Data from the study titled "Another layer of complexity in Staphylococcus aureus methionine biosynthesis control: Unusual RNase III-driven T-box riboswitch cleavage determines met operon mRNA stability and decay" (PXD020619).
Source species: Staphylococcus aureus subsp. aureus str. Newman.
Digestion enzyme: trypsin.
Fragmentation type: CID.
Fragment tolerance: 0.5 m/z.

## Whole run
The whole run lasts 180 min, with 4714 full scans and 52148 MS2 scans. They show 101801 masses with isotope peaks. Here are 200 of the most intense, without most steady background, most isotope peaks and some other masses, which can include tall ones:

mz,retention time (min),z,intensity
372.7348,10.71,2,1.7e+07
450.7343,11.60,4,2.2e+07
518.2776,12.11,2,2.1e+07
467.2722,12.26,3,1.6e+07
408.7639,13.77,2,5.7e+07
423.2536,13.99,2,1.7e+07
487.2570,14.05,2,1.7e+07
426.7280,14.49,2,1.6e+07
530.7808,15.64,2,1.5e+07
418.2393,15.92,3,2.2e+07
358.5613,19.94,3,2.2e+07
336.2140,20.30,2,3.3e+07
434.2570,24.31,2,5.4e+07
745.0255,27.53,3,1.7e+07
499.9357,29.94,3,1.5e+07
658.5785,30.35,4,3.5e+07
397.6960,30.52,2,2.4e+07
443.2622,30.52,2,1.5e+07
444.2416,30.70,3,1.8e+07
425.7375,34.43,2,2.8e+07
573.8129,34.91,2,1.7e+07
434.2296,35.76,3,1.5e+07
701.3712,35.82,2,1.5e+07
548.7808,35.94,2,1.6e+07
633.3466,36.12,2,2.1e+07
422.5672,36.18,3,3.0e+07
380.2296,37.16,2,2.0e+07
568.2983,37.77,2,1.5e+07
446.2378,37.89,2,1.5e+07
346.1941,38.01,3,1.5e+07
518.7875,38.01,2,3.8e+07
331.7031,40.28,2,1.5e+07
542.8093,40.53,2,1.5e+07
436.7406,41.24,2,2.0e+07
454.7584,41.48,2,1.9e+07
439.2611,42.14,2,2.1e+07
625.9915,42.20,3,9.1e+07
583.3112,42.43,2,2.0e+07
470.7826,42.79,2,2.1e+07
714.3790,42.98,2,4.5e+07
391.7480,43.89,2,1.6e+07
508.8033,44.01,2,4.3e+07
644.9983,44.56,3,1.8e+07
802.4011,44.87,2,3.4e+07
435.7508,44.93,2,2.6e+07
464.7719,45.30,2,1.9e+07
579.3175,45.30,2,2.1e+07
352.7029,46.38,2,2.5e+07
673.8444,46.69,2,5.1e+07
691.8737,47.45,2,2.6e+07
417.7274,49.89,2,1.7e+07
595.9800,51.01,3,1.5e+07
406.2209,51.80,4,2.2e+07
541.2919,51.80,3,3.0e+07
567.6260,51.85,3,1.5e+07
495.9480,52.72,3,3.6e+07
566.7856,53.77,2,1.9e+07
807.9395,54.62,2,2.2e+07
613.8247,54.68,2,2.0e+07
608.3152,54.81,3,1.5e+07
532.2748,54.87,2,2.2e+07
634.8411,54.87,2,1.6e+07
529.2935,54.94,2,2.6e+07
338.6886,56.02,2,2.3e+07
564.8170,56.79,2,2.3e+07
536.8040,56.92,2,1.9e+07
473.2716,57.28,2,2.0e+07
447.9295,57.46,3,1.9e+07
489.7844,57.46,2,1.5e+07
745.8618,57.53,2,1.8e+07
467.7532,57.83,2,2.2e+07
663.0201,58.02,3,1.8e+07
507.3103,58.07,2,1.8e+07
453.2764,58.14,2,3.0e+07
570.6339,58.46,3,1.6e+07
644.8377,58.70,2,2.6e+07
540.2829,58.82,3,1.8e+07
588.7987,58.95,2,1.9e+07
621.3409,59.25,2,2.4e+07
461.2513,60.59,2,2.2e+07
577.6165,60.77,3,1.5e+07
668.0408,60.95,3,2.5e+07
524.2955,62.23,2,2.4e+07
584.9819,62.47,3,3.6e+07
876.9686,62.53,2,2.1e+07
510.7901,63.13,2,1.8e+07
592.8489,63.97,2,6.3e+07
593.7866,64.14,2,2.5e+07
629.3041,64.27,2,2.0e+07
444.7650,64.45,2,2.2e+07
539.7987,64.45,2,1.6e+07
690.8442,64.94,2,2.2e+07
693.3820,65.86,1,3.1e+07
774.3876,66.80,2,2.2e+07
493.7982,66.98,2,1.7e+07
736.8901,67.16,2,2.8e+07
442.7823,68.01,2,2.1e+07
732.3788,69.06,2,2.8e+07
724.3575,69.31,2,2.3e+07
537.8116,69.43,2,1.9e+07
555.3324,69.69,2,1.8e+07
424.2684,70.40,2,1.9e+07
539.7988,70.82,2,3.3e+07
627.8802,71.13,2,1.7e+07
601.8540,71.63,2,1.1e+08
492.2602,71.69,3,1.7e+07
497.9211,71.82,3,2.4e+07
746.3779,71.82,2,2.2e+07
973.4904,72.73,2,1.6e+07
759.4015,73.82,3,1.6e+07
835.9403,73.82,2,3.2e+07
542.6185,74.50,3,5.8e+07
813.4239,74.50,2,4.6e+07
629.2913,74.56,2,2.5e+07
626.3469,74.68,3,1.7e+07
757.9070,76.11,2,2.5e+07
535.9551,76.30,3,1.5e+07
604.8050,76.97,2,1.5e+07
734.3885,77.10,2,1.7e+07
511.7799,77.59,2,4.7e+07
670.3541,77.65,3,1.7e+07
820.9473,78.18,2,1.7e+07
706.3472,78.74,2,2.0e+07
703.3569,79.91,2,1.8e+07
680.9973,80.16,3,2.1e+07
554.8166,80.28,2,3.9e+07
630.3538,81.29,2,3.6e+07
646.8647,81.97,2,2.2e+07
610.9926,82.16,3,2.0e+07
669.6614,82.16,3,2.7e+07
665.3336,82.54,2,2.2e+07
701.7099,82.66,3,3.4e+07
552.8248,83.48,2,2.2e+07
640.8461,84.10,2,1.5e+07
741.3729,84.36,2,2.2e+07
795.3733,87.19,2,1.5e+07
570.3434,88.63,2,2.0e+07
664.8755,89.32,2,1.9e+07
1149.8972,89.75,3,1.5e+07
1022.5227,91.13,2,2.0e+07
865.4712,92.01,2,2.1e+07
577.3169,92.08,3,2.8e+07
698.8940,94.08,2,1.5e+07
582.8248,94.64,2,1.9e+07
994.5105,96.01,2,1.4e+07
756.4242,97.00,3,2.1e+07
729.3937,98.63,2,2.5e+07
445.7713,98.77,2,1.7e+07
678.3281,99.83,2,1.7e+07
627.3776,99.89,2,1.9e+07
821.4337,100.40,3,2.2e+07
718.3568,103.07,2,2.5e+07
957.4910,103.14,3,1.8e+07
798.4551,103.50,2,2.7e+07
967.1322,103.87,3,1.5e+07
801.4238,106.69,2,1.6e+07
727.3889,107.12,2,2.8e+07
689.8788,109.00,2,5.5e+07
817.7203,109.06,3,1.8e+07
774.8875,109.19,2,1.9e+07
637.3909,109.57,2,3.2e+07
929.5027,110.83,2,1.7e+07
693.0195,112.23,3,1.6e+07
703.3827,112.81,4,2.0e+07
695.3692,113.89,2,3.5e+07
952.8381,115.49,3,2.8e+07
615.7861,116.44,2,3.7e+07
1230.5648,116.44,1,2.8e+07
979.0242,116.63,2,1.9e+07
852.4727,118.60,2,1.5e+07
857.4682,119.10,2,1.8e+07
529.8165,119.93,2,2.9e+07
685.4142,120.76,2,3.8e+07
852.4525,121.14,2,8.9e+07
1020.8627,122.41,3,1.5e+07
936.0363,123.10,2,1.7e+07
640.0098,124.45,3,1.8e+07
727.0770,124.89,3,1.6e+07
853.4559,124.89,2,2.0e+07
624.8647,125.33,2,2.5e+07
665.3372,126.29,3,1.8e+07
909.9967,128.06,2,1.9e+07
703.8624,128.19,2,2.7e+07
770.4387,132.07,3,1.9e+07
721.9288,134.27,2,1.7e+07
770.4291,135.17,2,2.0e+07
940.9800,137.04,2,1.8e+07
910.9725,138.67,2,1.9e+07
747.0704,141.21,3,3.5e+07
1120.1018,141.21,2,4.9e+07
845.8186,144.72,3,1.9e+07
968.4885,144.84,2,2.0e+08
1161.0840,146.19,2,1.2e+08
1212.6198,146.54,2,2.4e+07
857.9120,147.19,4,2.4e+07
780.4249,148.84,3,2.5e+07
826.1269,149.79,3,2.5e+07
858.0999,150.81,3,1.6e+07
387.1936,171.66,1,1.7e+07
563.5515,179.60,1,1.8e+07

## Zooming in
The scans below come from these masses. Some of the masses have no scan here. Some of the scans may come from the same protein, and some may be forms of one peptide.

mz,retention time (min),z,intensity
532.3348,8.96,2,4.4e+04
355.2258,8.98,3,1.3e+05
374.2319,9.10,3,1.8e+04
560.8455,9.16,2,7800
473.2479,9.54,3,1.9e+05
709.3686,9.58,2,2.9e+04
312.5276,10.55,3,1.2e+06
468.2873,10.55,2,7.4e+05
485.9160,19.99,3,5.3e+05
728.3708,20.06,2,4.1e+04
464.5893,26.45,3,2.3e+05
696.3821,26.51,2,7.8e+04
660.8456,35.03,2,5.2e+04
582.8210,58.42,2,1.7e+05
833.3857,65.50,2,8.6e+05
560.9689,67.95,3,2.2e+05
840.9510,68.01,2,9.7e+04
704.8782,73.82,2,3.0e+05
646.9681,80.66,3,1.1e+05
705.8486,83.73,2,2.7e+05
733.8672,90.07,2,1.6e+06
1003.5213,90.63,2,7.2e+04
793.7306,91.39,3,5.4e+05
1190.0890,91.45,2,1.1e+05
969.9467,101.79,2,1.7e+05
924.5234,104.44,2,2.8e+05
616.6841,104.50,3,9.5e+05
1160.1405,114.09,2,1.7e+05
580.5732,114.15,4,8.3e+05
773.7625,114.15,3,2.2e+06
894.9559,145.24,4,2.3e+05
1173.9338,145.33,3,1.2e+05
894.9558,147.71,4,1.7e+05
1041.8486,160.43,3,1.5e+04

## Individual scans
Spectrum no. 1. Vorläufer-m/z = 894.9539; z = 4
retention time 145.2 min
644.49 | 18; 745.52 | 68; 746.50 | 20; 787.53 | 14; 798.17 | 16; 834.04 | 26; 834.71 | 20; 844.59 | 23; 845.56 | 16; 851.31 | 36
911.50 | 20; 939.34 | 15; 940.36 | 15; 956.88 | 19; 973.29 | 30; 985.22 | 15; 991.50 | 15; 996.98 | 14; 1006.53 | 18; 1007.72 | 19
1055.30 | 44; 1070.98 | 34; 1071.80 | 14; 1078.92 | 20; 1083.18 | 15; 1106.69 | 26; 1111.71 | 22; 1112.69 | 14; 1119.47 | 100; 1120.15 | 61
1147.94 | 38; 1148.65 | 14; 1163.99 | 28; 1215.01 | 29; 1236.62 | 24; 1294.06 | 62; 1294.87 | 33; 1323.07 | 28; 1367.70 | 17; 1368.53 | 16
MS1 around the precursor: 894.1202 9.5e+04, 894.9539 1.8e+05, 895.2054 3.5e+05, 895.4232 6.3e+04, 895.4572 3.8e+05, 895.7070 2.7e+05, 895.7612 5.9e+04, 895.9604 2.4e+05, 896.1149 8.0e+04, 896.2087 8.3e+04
Best candidate: LMVDMAHIAGLVAAGLHPNPVEYADFVTTTTH[Carbamidomethyl]K
Confidence: 0.60
Alternative assignments: none in contention
Source protein: Serine hydroxymethyltransferase (glyA, A6QIV7), if the peptide is right
Identified fragments: 644.49 -> y5+, 745.52 -> y6+, 844.59 -> y7+, 991.50 -> y8+, 1106.69 -> y9+, 939.34 -> y16++, 1007.72 -> y17++, 1163.99 -> y21++, 973.29 -> y27+++, 1078.92 -> y30+++, 1111.71 -> y31+++, 911.50 -> b8+, 851.31 -> b17++, 956.88 -> b19++, 1119.47 -> b22++, 1236.62 -> b24++, 1294.06 -> b25++, 746.50 -> y6+ M+1, 845.56 -> y7+ M+1

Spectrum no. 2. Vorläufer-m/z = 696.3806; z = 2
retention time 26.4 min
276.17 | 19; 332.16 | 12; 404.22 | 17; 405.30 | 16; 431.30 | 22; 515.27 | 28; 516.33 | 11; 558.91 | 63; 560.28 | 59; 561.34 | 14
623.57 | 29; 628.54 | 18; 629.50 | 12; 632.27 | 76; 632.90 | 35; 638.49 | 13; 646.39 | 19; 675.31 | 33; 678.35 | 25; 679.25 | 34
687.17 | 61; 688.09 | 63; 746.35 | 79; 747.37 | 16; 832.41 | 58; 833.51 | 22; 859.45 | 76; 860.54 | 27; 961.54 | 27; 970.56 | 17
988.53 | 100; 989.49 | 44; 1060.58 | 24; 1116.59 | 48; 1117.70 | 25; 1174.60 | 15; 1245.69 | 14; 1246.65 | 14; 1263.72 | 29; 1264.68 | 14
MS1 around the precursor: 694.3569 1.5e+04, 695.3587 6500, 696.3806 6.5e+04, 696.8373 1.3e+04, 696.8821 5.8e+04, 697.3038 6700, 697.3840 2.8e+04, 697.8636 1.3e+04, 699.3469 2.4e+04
Best candidate: KFKEIADEVNAK
Confidence: 0.99
Alternative assignments: none in contention
Source protein: Serine hydroxymethyltransferase (glyA, A6QIV7)
Identified fragments: 332.16 -> y3+, 431.30 -> y4+, 560.28 -> y5+, 675.31 -> y6+, 746.35 -> y7+, 859.45 -> y8+, 988.53 -> y9+, 1116.59 -> y10+, 558.91 -> y10++, 1263.72 -> y11+, 632.27 -> y11++, 276.17 -> b2+, 404.22 -> b3+, 646.39 -> b5+, 832.41 -> b7+, 961.54 -> b8+, 1060.58 -> b9+, 1174.60 -> b10+, 1245.69 -> b11+, 970.56 -> y9-H2O+, 515.27 -> b4-H2O+, 623.57 -> b11++ or y11-H2O++, 687.17 -> precursor-H2O++, 561.34 -> y5+ M+1, 747.37 -> y7+ M+1, 833.51 -> b7+ M+1, 860.54 -> y8+ M+1, 989.49 -> y9+ M+1, 1117.70 -> y10+ M+1, 1264.68 -> y11+ M+1

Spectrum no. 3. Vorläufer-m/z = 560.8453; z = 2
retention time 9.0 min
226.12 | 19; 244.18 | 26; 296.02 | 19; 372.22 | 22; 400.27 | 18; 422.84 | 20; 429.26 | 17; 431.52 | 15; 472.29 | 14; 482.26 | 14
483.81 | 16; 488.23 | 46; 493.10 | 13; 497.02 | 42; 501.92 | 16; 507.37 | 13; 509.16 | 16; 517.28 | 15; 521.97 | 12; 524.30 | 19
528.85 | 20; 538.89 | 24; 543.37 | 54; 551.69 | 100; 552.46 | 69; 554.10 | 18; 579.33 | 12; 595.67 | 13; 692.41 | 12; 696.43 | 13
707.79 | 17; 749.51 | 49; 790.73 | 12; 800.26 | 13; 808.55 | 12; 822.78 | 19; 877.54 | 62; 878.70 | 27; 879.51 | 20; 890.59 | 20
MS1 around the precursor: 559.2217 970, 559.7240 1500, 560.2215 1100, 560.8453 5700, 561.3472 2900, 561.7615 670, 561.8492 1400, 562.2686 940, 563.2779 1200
Best candidate: unassigned

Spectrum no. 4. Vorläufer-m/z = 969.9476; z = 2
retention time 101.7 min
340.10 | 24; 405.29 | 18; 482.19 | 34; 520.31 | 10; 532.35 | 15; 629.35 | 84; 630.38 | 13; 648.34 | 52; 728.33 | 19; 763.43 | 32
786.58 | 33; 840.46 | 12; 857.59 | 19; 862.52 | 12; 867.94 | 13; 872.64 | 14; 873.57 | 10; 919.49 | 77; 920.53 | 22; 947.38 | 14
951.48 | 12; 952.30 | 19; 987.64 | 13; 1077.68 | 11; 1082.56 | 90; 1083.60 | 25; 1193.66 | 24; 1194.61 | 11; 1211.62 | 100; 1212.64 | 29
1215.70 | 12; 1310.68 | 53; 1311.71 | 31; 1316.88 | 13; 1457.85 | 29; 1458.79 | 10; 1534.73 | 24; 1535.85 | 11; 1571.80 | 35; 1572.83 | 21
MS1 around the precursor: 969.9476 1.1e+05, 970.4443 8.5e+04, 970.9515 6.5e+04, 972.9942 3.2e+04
Best candidate: [Carbamidomethyl]-FYNFVEYGVDKDTER
Confidence: 0.90
Alternative assignments: none in contention
Source protein: Serine hydroxymethyltransferase (glyA, A6QIV7)
Identified fragments: 405.29 -> y3+, 520.31 -> y4+, 648.34 -> y5+, 763.43 -> y6+, 862.52 -> y7+, 919.49 -> y8+, 1082.56 -> y9+, 1211.62 -> y10+, 1310.68 -> y11+, 1457.85 -> y12+, 1571.80 -> y13+, 786.58 -> y13++, 867.94 -> y14++, 482.19 -> b3+, 629.35 -> b4+, 728.33 -> b5+, 857.59 -> b6+, 1534.73 -> b12+, 1193.66 -> y10-H2O+, 840.46 -> b6-NH3+, 340.10 -> a2+, 920.53 -> y8+ M+1, 1083.60 -> y9+ M+1, 1212.64 -> y10+ M+1, 1311.71 -> y11+ M+1, 1458.79 -> y12+ M+1, 1535.85 -> b12+ M+1, 1572.83 -> y13+ M+1

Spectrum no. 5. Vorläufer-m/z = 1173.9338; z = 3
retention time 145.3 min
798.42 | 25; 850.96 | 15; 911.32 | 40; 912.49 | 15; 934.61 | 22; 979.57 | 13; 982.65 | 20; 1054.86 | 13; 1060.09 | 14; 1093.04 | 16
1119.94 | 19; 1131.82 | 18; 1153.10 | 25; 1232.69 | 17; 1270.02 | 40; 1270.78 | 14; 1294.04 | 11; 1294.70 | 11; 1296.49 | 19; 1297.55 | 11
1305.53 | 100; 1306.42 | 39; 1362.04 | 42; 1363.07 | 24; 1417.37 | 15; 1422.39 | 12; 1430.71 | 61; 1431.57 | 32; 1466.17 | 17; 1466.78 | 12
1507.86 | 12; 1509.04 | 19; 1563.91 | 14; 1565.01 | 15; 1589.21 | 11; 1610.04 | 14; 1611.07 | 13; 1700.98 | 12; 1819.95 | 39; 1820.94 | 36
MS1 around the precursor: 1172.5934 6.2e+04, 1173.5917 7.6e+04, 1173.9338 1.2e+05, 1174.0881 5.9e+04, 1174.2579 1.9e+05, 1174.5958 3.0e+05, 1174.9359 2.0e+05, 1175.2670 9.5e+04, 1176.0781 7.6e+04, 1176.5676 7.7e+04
Best candidate: LMVDMAHIAGLVAAGLHPNPVEYADFVTTTTHK
Confidence: 0.90
Alternative assignments: none in contention
Source protein: Serine hydroxymethyltransferase (glyA, A6QIV7)
Identified fragments: 934.61 -> y8+, 1819.95 -> y16+, 1270.02 -> y24++, 1305.53 -> y25++, 1362.04 -> y26++, 1430.71 -> y27++, 1466.17 -> y28++, 1589.21 -> y30++, 798.42 -> b7+, 911.32 -> b8+, 982.65 -> b9+, 1563.91 -> b16+, 1700.98 -> b17+, 850.96 -> b17++, 1054.86 -> b21++, 1294.04 -> b25++, 1509.04 -> b29-H2O++, 1610.04 -> b31-H2O++, 1294.70 -> a13+, 912.49 -> b8+ M+1, 1565.01 -> b16+ M+1, 1820.94 -> y16+ M+1

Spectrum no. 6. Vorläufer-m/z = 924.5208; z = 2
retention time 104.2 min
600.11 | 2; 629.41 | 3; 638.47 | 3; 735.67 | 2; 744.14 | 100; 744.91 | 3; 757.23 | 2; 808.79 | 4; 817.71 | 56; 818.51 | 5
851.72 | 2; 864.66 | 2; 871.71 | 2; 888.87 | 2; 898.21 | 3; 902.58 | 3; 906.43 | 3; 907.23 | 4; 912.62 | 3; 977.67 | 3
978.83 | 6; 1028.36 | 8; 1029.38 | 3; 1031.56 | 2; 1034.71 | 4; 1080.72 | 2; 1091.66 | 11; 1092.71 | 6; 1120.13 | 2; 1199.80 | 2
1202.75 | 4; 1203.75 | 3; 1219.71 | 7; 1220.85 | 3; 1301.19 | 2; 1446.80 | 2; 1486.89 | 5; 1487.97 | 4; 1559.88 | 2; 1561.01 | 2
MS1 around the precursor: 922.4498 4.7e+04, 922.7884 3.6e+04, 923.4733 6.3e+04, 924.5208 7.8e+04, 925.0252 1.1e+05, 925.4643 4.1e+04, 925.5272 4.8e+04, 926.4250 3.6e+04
Best candidate: TIFPGIQGGPLEHVIAAK
Confidence: 0.99
Alternative assignments: none in contention
Source protein: Serine hydroxymethyltransferase (glyA, A6QIV7)
Identified fragments: 638.47 -> y6+, 977.67 -> y9+, 1034.71 -> y10+, 1091.66 -> y11+, 1219.71 -> y12+, 1486.89 -> y15+, 744.14 -> y15++, 817.71 -> y16++, 629.41 -> b6+, 1446.80 -> b14+, 1559.88 -> b15+, 1202.75 -> y12-NH3+, 1092.71 -> y11+ M+1, 1203.75 -> y12-NH3+ M+1, 1220.85 -> y12+ M+1, 1487.97 -> y15+ M+1, 1561.01 -> b15+ M+1

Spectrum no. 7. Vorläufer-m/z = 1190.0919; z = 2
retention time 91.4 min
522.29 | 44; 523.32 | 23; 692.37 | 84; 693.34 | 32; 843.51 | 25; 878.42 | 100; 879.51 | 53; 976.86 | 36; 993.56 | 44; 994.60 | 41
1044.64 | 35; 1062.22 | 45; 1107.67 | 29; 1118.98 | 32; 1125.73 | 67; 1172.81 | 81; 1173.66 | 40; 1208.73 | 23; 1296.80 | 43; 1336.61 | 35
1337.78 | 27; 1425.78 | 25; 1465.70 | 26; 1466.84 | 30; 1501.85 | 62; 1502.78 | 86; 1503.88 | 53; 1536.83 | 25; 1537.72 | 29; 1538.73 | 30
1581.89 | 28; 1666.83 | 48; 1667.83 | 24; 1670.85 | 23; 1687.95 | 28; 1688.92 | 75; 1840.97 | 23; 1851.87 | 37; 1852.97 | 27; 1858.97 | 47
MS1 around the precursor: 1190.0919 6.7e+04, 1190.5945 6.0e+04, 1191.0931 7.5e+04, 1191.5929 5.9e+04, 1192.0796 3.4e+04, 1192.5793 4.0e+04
Best candidate: GSIGLTGKEAEETLDSVGITC[Carbamidomethyl]NK
Confidence: 0.90
Alternative assignments: none in contention
Source protein: Serine hydroxymethyltransferase (glyA, A6QIV7)
Identified fragments: 522.29 -> y4+, 692.37 -> y6+, 878.42 -> y8+, 993.56 -> y9+, 1336.61 -> y12+, 1465.70 -> y13+, 1536.83 -> y14+, 976.86 -> y18++, 843.51 -> b9+, 1172.81 -> b12+, 1501.85 -> b15+, 1687.95 -> b17+, 1670.85 -> b17-NH3+, 1840.97 -> b19-NH3+, 693.34 -> y6+ M+1, 879.51 -> y8+ M+1, 1173.66 -> b12+ M+1, 1337.78 -> y12+ M+1, 1537.72 -> y14+ M+1

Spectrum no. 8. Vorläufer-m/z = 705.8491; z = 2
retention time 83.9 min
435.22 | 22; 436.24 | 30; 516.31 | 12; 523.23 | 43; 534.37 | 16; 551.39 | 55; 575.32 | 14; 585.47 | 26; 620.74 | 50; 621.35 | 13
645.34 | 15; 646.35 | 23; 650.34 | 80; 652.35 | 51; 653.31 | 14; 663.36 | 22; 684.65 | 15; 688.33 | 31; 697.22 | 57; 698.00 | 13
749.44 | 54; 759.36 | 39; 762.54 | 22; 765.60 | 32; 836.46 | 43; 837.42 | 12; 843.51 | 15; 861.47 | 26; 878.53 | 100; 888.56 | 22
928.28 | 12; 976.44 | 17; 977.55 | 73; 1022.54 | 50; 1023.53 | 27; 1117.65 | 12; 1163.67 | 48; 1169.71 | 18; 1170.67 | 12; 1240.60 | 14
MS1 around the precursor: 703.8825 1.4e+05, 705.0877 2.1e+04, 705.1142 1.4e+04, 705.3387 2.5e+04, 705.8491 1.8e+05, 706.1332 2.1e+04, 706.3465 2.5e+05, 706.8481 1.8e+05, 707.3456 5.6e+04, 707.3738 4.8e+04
Best candidate: AVAFGEALENN[Deamidated]FK
Confidence: 0.65
Alternative assignments: AVAFGEALEN[Deamidated]NFK, probability 0.35
The fragments leave the site open.
Source protein: Serine hydroxymethyltransferase (glyA, A6QIV7)
Identified fragments (first sequence): 523.23 -> y4+, 652.35 -> y5+, 765.60 -> y6+, 836.46 -> y7+, 1022.54 -> y9+, 1169.71 -> y10+, 585.47 -> y10++, 1240.60 -> y11+, 620.74 -> y11++, 575.32 -> b6+, 646.35 -> b7+, 759.36 -> b8+, 888.56 -> b9+, 1117.65 -> b11+, 697.22 -> precursor-H2O++, 653.31 -> y5+ M+1, 837.42 -> y7+ M+1, 1023.53 -> y9+ M+1, 1170.67 -> y10+ M+1

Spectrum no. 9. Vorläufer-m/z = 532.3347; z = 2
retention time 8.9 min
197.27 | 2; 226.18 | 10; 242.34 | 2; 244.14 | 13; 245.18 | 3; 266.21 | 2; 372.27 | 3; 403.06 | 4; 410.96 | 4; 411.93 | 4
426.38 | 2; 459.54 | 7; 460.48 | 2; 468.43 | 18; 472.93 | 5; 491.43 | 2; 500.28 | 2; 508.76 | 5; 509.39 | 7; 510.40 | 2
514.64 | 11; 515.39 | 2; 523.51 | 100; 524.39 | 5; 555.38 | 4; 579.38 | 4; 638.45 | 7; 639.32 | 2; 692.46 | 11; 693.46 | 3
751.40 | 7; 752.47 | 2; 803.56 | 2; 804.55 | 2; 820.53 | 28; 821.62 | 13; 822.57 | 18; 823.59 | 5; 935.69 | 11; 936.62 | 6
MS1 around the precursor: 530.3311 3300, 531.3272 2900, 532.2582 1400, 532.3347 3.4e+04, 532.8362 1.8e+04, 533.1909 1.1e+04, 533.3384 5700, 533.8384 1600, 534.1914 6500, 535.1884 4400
Best candidate: KLALEHKPK
Confidence: 0.99
Alternative assignments: none in contention
Source protein: Serine hydroxymethyltransferase (glyA, A6QIV7)
Identified fragments: 244.14 -> y2+, 372.27 -> y3+, 509.39 -> y4+, 638.45 -> y5+, 751.40 -> y6+, 822.57 -> y7+, 411.93 -> y7++, 935.69 -> y8+, 468.43 -> y8++, 242.34 -> b2+, 426.38 -> b4+, 555.38 -> b5+, 692.46 -> b6+, 820.53 -> b7+, 226.18 -> y2-H2O+, 491.43 -> y4-H2O+, 803.56 -> b7-NH3+, 523.51 -> precursor-H2O++, 510.40 -> y4+ M+1, 639.32 -> y5+ M+1, 693.46 -> b6+ M+1, 752.47 -> y6+ M+1, 821.62 -> b7+ M+1, 823.59 -> y7+ M+1, 936.62 -> y8+ M+1

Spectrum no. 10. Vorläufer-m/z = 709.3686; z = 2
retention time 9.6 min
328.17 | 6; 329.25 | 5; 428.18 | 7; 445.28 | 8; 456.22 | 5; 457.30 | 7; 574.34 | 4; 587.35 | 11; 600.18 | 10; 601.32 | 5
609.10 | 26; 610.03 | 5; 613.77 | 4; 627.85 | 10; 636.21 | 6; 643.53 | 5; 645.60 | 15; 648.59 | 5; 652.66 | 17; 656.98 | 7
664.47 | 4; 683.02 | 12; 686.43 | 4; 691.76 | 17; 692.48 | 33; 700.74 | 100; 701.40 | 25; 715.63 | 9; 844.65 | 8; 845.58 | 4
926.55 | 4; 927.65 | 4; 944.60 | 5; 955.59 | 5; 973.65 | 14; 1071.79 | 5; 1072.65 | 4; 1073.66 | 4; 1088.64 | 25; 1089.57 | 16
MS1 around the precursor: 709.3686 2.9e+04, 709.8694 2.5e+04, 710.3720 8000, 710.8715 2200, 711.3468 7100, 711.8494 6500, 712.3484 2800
Best candidate: NSKDEEKLQQAK
Confidence: 0.99
Alternative assignments: none in contention
Source protein: Serine hydroxymethyltransferase (glyA, A6QIV7)
Identified fragments: 587.35 -> y5+, 715.63 -> y6+, 844.65 -> y7+, 973.65 -> y8+, 1088.64 -> y9+, 609.10 -> y10++, 652.66 -> y11++, 445.28 -> b4+, 574.34 -> b5+, 944.60 -> b8+, 328.17 -> y3-H2O+, 456.22 -> y4-H2O+, 457.30 -> y4-NH3+, 955.59 -> y8-H2O+, 600.18 -> y10-H2O++, 428.18 -> b4-NH3+, 686.43 -> b6-NH3+, 926.55 -> b8-H2O+, 927.65 -> b8-NH3+, 700.74 -> precursor-H2O++, 845.58 -> y7+ M+1, 1089.57 -> y9+ M+1

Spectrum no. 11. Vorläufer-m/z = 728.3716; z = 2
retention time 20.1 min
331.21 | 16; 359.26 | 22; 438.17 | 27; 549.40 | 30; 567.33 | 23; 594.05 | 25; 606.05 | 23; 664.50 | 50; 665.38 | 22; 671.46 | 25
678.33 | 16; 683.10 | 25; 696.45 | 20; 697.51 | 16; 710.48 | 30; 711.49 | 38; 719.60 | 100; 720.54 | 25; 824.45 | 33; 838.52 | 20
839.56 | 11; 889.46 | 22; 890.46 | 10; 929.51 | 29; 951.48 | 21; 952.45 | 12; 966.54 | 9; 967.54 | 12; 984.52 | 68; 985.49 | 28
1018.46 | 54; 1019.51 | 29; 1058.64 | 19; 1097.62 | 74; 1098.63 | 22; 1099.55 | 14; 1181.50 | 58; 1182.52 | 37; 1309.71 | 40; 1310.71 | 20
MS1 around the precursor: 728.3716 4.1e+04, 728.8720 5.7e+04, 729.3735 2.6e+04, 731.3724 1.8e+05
Best candidate: GGMILC[Carbamidomethyl]KEEYKK
Confidence: 0.99
Alternative assignments: none in contention
Source protein: Serine hydroxymethyltransferase (glyA, A6QIV7)
Identified fragments: 438.17 -> y3+, 567.33 -> y4+, 696.45 -> y5+, 824.45 -> y6+, 984.52 -> y7+, 1097.62 -> y8+, 606.05 -> y9++, 671.46 -> y10++, 359.26 -> b4+, 889.46 -> b8+, 1018.46 -> b9+, 1181.50 -> b10+, 1309.71 -> b11+, 678.33 -> y5-H2O+, 966.54 -> y7-H2O+, 967.54 -> y7-NH3+, 331.21 -> a4+, 549.40 -> y8++ or y4-H2O+, 719.60 -> precursor-H2O++, 890.46 -> b8+ M+1, 985.49 -> y7+ M+1, 1019.51 -> b9+ M+1, 1098.63 -> y8+ M+1, 1182.52 -> b10+ M+1, 1310.71 -> b11+ M+1

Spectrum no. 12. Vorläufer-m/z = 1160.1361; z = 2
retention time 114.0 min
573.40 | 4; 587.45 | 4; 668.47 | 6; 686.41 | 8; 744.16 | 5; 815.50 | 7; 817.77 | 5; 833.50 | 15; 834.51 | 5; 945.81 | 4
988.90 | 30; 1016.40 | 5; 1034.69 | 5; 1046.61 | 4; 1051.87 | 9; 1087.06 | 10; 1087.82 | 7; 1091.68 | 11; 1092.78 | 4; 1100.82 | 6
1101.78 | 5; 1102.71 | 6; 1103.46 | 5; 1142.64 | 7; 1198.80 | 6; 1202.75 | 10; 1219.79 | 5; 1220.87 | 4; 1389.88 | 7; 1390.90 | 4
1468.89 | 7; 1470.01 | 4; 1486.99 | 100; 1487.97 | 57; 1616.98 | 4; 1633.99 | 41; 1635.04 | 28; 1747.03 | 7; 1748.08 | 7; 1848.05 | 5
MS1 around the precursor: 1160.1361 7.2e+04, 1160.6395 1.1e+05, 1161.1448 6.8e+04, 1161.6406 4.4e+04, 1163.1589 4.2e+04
Relative to scan 6, the neutral mass is about 471.23 Da heavier. The peaks in common include that scan's y10+, y11+, y12+, y15+ and y15++. Moved by the same mass: that scan's b6+ to 1100.82 (b10+ here).
Best candidate: DIDKTIFPGIQGGPLEHVIAAK
Confidence: 0.99
Alternative assignments: none in contention
Source protein: Serine hydroxymethyltransferase (glyA, A6QIV7)
Identified fragments: 1034.69 -> y10+, 1091.68 -> y11+, 1219.79 -> y12+, 1389.88 -> y14+, 1486.99 -> y15+, 744.16 -> y15++, 1633.99 -> y16+, 1747.03 -> y17+, 1848.05 -> y18+, 988.90 -> y19++, 1102.71 -> y21++, 573.40 -> b5+, 686.41 -> b6+, 833.50 -> b7+, 1100.82 -> b10+, 1051.87 -> b20++, 1087.06 -> b21++, 1202.75 -> y12-NH3+, 1468.89 -> y15-H2O+, 1616.98 -> y16-NH3+, 668.47 -> b6-H2O+, 815.50 -> b7-H2O+, 834.51 -> b7+ M+1, 1092.78 -> y11+ M+1, 1101.78 -> b10+ M+1, 1220.87 -> y12+ M+1, 1390.90 -> y14+ M+1, 1470.01 -> y15-H2O+ M+1, 1487.97 -> y15+ M+1, 1635.04 -> y16+ M+1, 1748.08 -> y17+ M+1

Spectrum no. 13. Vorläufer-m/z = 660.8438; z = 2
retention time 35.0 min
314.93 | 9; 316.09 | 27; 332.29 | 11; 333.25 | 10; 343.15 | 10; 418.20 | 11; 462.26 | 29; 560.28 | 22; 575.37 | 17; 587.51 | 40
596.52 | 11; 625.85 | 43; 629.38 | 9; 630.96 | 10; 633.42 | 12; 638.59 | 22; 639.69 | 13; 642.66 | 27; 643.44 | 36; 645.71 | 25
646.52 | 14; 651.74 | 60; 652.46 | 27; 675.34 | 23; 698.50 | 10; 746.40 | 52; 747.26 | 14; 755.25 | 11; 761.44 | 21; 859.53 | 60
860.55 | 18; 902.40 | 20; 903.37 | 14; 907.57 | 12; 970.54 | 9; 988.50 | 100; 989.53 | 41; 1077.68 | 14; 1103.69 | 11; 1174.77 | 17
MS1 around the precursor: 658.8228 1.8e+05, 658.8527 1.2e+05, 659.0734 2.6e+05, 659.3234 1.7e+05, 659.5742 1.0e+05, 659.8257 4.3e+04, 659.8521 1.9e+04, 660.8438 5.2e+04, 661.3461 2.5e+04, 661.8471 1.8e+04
Best candidate: [Carbamidomethyl]-FKEIADEVNAK
Confidence: 0.40
Alternative assignments: FK[Carbamidomethyl]EIADEVNAK, probability 0.30
The fragments leave the site open.
Source protein: Serine hydroxymethyltransferase (glyA, A6QIV7), if the peptide is right
Identified fragments (first sequence): 332.29 -> y3+, 560.28 -> y5+, 675.34 -> y6+, 746.40 -> y7+, 859.53 -> y8+, 988.50 -> y9+, 333.25 -> b2+, 462.26 -> b3+, 575.37 -> b4+, 761.44 -> b6+, 1103.69 -> b9+, 970.54 -> y9-H2O+, 629.38 -> b5-NH3+, 651.74 -> precursor-H2O++, 747.26 -> y7+ M+1, 860.55 -> y8+ M+1

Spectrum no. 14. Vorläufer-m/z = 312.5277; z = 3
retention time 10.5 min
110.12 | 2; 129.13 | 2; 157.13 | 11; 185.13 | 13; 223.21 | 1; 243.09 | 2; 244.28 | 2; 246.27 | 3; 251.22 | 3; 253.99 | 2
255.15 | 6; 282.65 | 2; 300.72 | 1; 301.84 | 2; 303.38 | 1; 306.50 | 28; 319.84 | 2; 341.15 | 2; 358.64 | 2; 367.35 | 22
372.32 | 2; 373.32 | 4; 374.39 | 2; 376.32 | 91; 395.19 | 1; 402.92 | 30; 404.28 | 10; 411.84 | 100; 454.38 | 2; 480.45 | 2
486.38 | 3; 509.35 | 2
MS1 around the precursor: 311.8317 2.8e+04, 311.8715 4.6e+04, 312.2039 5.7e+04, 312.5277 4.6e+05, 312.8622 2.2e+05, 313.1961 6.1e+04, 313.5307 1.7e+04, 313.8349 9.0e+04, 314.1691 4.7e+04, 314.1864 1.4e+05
Against scan 9, the neutral mass is about 128.09 Da lighter. The peaks in common include that scan's y2+, y4+ and y7++.
Best candidate: LALEHKPK
Confidence: 0.99
Alternative assignments: none in contention
Source protein: Serine hydroxymethyltransferase (glyA, A6QIV7)
Identified fragments: 244.28 -> y2+, 509.35 -> y4+, 255.15 -> y4++, 319.84 -> y5++, 376.32 -> y6++, 411.84 -> y7++, 185.13 -> b2+, 129.13 -> y1-H2O+, 367.35 -> y6-H2O++, 402.92 -> y7-H2O++, 157.13 -> a2+, 306.50 -> precursor-H2O+++

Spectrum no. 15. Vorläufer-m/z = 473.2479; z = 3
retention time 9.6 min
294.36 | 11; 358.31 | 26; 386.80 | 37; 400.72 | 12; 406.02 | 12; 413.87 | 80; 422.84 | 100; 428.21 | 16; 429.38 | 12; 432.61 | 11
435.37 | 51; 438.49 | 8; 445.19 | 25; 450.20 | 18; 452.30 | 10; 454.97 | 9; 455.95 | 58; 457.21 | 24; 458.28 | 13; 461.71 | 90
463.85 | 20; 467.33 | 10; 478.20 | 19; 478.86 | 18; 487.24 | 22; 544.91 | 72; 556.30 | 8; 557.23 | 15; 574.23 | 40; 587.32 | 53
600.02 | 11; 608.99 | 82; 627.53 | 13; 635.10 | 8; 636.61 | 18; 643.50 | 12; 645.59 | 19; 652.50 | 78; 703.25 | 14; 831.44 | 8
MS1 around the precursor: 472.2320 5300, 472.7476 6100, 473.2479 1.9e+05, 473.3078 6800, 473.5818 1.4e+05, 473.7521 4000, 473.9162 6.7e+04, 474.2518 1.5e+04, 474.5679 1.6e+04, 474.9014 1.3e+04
The same neutral mass as scan 10, in a different charge state and at about the same time. Recurring here: that scan's b4+, b5+, y5+, y10++ and y11++.
Best candidate: NSKDEEKLQQAK
Confidence: 0.99
Alternative assignments: none in contention
Source protein: Serine hydroxymethyltransferase (glyA, A6QIV7)
Identified fragments: 587.32 -> y5+, 294.36 -> y5++, 422.84 -> y7++, 487.24 -> y8++, 544.91 -> y9++, 608.99 -> y10++, 652.50 -> y11++, 435.37 -> y11+++, 445.19 -> b4+, 574.23 -> b5+, 703.25 -> b6+, 831.44 -> b7+, 636.61 -> b11++, 457.21 -> y4-NH3+, 428.21 -> b4-NH3+, 556.30 -> b5-H2O+, 557.23 -> b5-NH3+, 463.85 -> b8-H2O++, 627.53 -> b11-H2O++, 358.31 -> y6++ or b9+++, 467.33 -> precursor-H2O+++

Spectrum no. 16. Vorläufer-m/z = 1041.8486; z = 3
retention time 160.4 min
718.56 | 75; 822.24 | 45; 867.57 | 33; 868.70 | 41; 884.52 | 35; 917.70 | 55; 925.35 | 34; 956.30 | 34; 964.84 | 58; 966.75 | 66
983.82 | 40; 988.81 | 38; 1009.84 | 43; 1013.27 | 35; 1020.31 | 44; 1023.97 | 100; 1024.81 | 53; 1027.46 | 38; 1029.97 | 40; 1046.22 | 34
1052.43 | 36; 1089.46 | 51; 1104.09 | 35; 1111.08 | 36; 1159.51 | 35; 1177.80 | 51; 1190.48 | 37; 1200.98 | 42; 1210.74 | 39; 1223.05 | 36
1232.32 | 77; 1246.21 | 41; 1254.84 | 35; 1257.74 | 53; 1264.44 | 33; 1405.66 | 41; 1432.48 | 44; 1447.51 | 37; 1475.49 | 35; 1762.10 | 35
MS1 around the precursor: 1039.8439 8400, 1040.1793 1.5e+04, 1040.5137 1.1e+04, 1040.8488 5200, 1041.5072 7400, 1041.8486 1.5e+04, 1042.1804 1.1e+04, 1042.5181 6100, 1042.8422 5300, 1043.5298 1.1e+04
Best candidate: QNSNIELIASENFVSEAVMEAQGSVLTNK at M+1
Confidence: 0.20
Alternative assignments: QNSNIELIASEN[Deamidated]FVSEAVMEAQGSVLTNK, probability 0.20; QNSN[Deamidated]IELIASENFVSEAVMEAQGSVLTNK, probability 0.05; QN[Deamidated]SNIELIASENFVSEAVMEAQGSVLTNK, probability 0.05
Source protein: Serine hydroxymethyltransferase (glyA, A6QIV7), if the peptide is right
Identified fragments (first sequence): 718.56 -> y7+, 917.70 -> y9+, 1177.80 -> y11+, 1027.46 -> y19++, 983.82 -> b9+, 964.84 -> b18-H2O++

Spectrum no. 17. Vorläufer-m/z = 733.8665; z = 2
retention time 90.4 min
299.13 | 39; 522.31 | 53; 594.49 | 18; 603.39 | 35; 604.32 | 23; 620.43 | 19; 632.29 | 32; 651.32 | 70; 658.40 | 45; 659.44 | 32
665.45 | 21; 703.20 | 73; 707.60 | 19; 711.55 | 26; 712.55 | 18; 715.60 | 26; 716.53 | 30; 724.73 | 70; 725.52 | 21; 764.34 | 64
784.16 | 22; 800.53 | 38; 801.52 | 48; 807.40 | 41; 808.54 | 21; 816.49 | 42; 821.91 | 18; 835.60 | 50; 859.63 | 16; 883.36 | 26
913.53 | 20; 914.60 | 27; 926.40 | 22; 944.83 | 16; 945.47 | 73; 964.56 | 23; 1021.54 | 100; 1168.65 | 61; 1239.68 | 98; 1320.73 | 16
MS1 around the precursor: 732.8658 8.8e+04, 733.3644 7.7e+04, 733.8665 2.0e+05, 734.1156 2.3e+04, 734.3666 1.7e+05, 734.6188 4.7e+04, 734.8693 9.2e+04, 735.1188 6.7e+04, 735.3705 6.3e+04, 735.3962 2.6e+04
Best candidate: [Carbamidomethyl]-AVAFGEALENNFK
Confidence: 0.70
Alternative assignments: none in contention
Source protein: Serine hydroxymethyltransferase (glyA, A6QIV7), if the peptide is right
Identified fragments: 522.31 -> y4+, 651.32 -> y5+, 764.34 -> y6+, 835.60 -> y7+, 964.56 -> y8+, 1021.54 -> y9+, 1168.65 -> y10+, 1239.68 -> y11+, 620.43 -> y11++, 299.13 -> b3+, 632.29 -> b6+, 816.49 -> b8+, 945.47 -> b9+, 1320.73 -> b12+ or y12-H2O+, 724.73 -> precursor-H2O++

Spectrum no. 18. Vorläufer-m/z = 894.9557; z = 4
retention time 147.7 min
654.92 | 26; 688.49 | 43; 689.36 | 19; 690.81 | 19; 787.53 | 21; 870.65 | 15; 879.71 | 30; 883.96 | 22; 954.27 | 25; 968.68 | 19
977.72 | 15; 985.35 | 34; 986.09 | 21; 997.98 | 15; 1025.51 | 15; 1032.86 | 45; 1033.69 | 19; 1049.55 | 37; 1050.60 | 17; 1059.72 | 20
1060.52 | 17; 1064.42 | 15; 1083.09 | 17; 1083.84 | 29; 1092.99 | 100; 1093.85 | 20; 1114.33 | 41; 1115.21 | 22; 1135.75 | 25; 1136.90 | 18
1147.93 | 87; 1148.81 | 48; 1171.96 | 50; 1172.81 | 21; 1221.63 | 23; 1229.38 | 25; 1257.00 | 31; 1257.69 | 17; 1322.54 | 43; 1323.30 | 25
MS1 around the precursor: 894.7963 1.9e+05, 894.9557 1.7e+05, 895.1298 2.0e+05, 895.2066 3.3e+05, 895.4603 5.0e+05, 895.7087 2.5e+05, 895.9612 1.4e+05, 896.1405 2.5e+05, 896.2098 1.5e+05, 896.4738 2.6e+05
Best candidate: LMVDMAH[Carbamidomethyl]IAGLVAAGLHPNPVEYADFVTTTTHK
Confidence: 0.25
Alternative assignments: LMVDM[Carbamidomethyl]AHIAGLVAAGLHPNPVEYADFVTTTTHK, probability 0.10; LM[Carbamidomethyl]VDMAHIAGLVAAGLHPNPVEYADFVTTTTHK, probability 0.10; LMVDMAHIAGLVAAGLH[Carbamidomethyl]PNPVEYADFVTTTTHK, probability 0.10
The fragments leave the site open.
Source protein: Serine hydroxymethyltransferase (glyA, A6QIV7), if the peptide is right
Identified fragments (first sequence): 688.49 -> y6+, 787.53 -> y7+, 1049.55 -> y9+, 1064.42 -> y19++, 968.68 -> b8+, 654.92 -> b12++, 879.71 -> b17++, 985.35 -> b19++, 1083.09 -> b21++, 1147.93 -> b22++, 1229.38 -> b23++, 1322.54 -> b25++, 690.81 -> y18+++ or b13++, 870.65 -> b17-H2O++ or y25+++, 689.36 -> y6+ M+1, 1050.60 -> y9+ M+1

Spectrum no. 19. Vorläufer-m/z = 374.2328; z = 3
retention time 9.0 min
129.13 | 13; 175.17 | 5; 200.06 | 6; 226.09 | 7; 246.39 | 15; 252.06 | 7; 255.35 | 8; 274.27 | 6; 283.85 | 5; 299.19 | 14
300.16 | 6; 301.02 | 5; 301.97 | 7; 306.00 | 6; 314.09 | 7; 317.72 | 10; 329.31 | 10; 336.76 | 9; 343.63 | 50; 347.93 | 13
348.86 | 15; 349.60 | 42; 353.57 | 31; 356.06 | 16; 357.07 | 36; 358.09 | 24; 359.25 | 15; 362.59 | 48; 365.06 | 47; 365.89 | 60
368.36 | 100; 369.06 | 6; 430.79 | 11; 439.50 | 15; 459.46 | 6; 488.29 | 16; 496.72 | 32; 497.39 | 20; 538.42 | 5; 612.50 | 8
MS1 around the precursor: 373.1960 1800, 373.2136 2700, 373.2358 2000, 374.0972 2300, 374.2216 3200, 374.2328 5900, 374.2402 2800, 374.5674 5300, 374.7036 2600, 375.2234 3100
Best candidate: not identified

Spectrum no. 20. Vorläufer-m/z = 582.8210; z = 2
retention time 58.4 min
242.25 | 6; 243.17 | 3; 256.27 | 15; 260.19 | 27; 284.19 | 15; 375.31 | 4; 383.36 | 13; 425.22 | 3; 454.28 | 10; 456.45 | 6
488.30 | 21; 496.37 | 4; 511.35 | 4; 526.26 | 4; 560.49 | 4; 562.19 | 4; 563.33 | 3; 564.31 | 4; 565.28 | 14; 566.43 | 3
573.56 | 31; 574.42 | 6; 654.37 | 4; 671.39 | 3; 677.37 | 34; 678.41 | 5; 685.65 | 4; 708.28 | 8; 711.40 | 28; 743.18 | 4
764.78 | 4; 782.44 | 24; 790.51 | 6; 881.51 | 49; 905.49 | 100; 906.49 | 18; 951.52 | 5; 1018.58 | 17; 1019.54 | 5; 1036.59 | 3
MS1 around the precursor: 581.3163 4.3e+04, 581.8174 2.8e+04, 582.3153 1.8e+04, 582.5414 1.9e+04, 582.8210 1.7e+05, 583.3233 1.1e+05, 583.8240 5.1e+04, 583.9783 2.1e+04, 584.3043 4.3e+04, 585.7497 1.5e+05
Best candidate: [Carbamidomethyl]-LIVAGASAYSR
Confidence: 0.60
Alternative assignments: none in contention
Source protein: Serine hydroxymethyltransferase (glyA, A6QIV7), if the peptide is right
Identified fragments: 425.22 -> y3+, 496.37 -> y4+, 654.37 -> y6+, 711.40 -> y7+, 782.44 -> y8+, 881.51 -> y9+, 284.19 -> b2+, 383.36 -> b3+, 454.28 -> b4+, 511.35 -> b5+, 565.28 -> y5-H2O+, 564.31 -> b6-H2O+, 256.27 -> a2+, 573.56 -> precursor-H2O++, 566.43 -> y5-H2O+ M+1

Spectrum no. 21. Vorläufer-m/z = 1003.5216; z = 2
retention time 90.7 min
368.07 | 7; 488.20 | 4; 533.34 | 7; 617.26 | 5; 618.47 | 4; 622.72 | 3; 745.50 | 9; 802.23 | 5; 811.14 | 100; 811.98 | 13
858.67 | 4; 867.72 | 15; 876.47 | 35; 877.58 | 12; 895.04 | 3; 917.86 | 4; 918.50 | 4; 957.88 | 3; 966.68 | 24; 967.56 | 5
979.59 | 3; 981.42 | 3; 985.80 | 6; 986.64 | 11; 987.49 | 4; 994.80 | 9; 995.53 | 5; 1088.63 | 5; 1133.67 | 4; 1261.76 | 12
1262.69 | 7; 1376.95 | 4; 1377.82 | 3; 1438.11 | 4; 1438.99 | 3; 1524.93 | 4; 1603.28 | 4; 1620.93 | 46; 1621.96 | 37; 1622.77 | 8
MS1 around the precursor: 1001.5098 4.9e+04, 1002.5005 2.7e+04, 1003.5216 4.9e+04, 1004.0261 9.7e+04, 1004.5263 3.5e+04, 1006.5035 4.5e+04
Best candidate: [Carbamidomethyl]-NTIPFDQEKPFVTSGIR
Confidence: 0.85
Alternative assignments: none in contention
Source protein: Serine hydroxymethyltransferase (glyA, A6QIV7)
Identified fragments: 533.34 -> y5+, 876.47 -> y8+, 1133.67 -> y10+, 1261.76 -> y11+, 1376.95 -> y12+, 1620.93 -> y14+, 811.14 -> y14++, 867.72 -> y15++, 745.50 -> b6+, 986.64 -> y9-H2O+, 368.07 -> b3-H2O+, 994.80 -> precursor-H2O++, 877.58 -> y8+ M+1, 987.49 -> y9-H2O+ M+1, 1262.69 -> y11+ M+1, 1377.82 -> y12+ M+1, 1621.96 -> y14+ M+1

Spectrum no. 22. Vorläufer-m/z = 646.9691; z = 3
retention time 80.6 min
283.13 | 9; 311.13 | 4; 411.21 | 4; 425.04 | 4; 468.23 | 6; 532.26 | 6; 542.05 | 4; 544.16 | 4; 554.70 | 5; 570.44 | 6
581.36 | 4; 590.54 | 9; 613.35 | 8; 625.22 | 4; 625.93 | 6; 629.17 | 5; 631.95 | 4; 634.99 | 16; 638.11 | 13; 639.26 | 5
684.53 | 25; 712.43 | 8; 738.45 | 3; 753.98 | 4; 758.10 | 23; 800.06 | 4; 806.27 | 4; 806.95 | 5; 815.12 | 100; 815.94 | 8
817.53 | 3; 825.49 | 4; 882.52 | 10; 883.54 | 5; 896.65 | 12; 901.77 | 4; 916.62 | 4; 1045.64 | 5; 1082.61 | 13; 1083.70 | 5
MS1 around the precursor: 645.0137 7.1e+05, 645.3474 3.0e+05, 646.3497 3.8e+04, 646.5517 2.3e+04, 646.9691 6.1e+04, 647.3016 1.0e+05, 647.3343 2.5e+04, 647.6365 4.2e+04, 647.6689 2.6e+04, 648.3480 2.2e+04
Best candidate: FYNFVEYGVDK[Carbamidomethyl]DTER
Confidence: 0.25
Alternative assignments: FYNFVEYGVD[Carbamidomethyl]KDTER, probability 0.10; FYNFVEYGVDKD[Carbamidomethyl]TER, probability 0.10; FYNFVE[Carbamidomethyl]YGVDKDTER, probability 0.10
The fragments leave the site open.
Source protein: Serine hydroxymethyltransferase (glyA, A6QIV7), if the peptide is right
Identified fragments (first sequence): 570.44 -> y9++, 634.99 -> y10++, 684.53 -> y11++, 758.10 -> y12++, 815.12 -> y13++, 896.65 -> y14++, 311.13 -> b2+, 425.04 -> b3+, 283.13 -> a2+

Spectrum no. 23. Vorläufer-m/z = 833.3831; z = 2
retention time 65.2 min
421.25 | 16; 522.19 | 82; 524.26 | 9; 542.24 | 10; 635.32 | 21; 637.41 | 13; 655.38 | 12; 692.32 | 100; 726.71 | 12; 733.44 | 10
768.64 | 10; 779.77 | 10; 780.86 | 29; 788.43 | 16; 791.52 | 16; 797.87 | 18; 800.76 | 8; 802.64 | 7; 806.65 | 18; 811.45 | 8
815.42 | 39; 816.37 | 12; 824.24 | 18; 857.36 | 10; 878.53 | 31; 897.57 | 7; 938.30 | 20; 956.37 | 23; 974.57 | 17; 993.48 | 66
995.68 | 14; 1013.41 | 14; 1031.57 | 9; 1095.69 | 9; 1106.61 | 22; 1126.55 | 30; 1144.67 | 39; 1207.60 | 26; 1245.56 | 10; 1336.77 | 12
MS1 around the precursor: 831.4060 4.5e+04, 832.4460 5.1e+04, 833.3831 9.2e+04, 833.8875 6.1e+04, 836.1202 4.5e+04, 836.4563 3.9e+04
Relative to scan 7, this peptide measures about 713.42 Da lighter. Shared peaks include that scan's y4+, y6+, y8+, y9+ and y12+. Shifted by that mass: scan 7's b15+ to 788.43 (b7+ here), b17+ to 974.57 (b9+ here).
Best candidate: EAEETLDSVGITC[Carbamidomethyl]NK
Confidence: 0.99
Alternative assignments: none in contention
Source protein: Serine hydroxymethyltransferase (glyA, A6QIV7)
Identified fragments: 421.25 -> y3+, 522.19 -> y4+, 635.32 -> y5+, 692.32 -> y6+, 791.52 -> y7+, 878.53 -> y8+, 993.48 -> y9+, 1106.61 -> y10+, 1207.60 -> y11+, 1336.77 -> y12+, 733.44 -> y13++, 788.43 -> b7+, 974.57 -> b9+, 1031.57 -> b10+, 1144.67 -> b11+, 1245.56 -> b12+, 542.24 -> b5-H2O+, 655.38 -> b6-H2O+, 857.36 -> b8-H2O+, 956.37 -> b9-H2O+, 1013.41 -> b10-H2O+, 1126.55 -> b11-H2O+

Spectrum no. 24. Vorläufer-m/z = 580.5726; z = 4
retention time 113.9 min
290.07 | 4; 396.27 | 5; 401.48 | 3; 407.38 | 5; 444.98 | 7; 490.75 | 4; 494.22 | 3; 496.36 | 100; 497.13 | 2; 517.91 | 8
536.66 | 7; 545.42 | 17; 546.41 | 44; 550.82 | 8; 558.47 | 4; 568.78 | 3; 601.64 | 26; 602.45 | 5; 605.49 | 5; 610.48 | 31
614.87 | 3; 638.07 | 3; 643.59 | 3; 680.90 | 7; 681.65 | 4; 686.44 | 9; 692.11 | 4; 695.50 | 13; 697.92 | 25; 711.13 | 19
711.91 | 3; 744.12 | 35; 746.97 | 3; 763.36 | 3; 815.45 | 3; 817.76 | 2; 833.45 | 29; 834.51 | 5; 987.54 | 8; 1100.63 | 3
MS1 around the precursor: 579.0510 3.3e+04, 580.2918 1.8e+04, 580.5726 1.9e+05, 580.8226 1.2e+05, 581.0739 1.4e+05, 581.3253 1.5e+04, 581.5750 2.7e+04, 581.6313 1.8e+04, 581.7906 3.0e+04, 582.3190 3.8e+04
Same neutral mass as scan 12, at another charge and at about the same time. Recurring here: that scan's b6+, b7+, b10+ and y15++.
Best candidate: DIDKTIFPGIQGGPLEHVIAAK
Confidence: 0.90
Alternative assignments: none in contention
Source protein: Serine hydroxymethyltransferase (glyA, A6QIV7)
Identified fragments: 517.91 -> y10++, 546.41 -> y11++, 610.48 -> y12++, 695.50 -> y14++, 744.12 -> y15++, 496.36 -> y15+++, 817.76 -> y16++, 697.92 -> y20+++, 686.44 -> b6+, 833.45 -> b7+, 987.54 -> b9+, 1100.63 -> b10+, 550.82 -> b10++, 614.87 -> b11++, 643.59 -> b12++, 815.45 -> b7-H2O+, 545.42 -> y16+++ or a5+, 834.51 -> b7+ M+1

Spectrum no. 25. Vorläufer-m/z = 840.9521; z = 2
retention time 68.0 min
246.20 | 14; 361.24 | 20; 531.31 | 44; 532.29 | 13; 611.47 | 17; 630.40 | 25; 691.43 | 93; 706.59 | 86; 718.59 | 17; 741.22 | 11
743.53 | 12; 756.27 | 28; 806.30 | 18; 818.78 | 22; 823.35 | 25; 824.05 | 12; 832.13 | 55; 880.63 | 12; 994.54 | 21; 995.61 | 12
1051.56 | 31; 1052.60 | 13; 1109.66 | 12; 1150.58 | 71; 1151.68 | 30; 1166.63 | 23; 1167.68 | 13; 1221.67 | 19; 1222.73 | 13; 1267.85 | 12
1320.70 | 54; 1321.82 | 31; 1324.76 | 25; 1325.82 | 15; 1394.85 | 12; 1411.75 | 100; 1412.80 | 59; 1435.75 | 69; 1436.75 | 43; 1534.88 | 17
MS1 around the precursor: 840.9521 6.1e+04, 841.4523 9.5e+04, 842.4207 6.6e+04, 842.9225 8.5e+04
Best candidate: [Carbamidomethyl]-IVSGGTDNHLVAVDVK
Confidence: 0.85
Alternative assignments: none in contention
Source protein: Serine hydroxymethyltransferase (glyA, A6QIV7)
Identified fragments: 246.20 -> y2+, 361.24 -> y3+, 531.31 -> y5+, 630.40 -> y6+, 743.53 -> y7+, 880.63 -> y8+, 994.54 -> y9+, 1109.66 -> y10+, 1267.85 -> y12+, 1324.76 -> y13+, 1411.75 -> y14+, 706.59 -> y14++, 756.27 -> y15++, 1051.56 -> b10+, 1150.58 -> b11+, 1221.67 -> b12+, 611.47 -> b12++, 1320.70 -> b13+, 1435.75 -> b14+, 718.59 -> b14++, 1534.88 -> b15+, 832.13 -> precursor-H2O++, 532.29 -> y5+ M+1, 995.61 -> y9+ M+1, 1052.60 -> b10+ M+1, 1151.68 -> b11+ M+1, 1222.73 -> b12+ M+1, 1321.82 -> b13+ M+1, 1325.82 -> y13+ M+1, 1412.80 -> y14+ M+1, 1436.75 -> b14+ M+1

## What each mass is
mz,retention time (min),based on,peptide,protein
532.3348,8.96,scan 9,KLALEHKPK,glyA
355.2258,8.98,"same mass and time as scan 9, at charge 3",KLALEHKPK,glyA
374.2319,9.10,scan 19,unlabelled,-
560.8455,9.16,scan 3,unlabelled,-
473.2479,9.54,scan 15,NSKDEEKLQQAK,glyA
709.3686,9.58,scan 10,NSKDEEKLQQAK,glyA
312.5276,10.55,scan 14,LALEHKPK,glyA
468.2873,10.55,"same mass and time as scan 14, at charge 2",LALEHKPK,glyA
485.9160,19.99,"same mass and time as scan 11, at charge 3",GGMILC[Carbamidomethyl]KEEYKK,glyA
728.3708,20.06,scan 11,GGMILC[Carbamidomethyl]KEEYKK,glyA
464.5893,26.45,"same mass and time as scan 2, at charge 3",KFKEIADEVNAK,glyA
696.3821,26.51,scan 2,KFKEIADEVNAK,glyA
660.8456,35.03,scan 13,[Carbamidomethyl]-FKEIADEVNAK (only a guess),"glyA, if the peptide is right"
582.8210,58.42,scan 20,[Carbamidomethyl]-LIVAGASAYSR (uncertain),"glyA, if the peptide is right"
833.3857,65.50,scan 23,EAEETLDSVGITC[Carbamidomethyl]NK,glyA
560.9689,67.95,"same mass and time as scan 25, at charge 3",[Carbamidomethyl]-IVSGGTDNHLVAVDVK,glyA
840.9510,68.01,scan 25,[Carbamidomethyl]-IVSGGTDNHLVAVDVK,glyA
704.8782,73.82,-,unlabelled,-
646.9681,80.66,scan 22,FYNFVEYGVDK[Carbamidomethyl]DTER (only a guess),"glyA, if the peptide is right"
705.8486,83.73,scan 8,AVAFGEALENN[Deamidated]FK (site uncertain),glyA
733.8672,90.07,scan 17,[Carbamidomethyl]-AVAFGEALENNFK (uncertain),"glyA, if the peptide is right"
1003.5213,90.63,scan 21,[Carbamidomethyl]-NTIPFDQEKPFVTSGIR,glyA
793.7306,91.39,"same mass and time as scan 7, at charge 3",GSIGLTGKEAEETLDSVGITC[Carbamidomethyl]NK,glyA
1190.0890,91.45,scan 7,GSIGLTGKEAEETLDSVGITC[Carbamidomethyl]NK,glyA
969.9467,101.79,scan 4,[Carbamidomethyl]-FYNFVEYGVDKDTER,glyA
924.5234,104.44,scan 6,TIFPGIQGGPLEHVIAAK,glyA
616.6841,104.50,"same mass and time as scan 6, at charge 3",TIFPGIQGGPLEHVIAAK,glyA
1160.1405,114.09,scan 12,DIDKTIFPGIQGGPLEHVIAAK,glyA
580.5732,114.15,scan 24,DIDKTIFPGIQGGPLEHVIAAK,glyA
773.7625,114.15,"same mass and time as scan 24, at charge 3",DIDKTIFPGIQGGPLEHVIAAK,glyA
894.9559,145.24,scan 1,LMVDMAHIAGLVAAGLHPNPVEYADFVTTTTH[Carbamidomethyl]K (uncertain),"glyA, if the peptide is right"
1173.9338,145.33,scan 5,LMVDMAHIAGLVAAGLHPNPVEYADFVTTTTHK,glyA
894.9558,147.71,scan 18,LMVDMAH[Carbamidomethyl]IAGLVAAGLHPNPVEYADFVTTTTHK (only a guess),"glyA, if the peptide is right"
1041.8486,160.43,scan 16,QNSNIELIASENFVSEAVMEAQGSVLTNK at M+1 (only a guess),"glyA, if the peptide is right"

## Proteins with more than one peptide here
- Scans 2, 4, 5, 6, 7, 8, 9, 10, 11, 12, 14, 15, 21, 23, 24 and 25: 14 peptides of Serine hydroxymethyltransferase (glyA, A6QIV7). These scans cover residues 135-149, 157-165, 182-226, 233-279, 303-358 and 387-398 of its 412 residues. Scans 1, 13, 16, 17, 18, 20 and 22 may belong here too.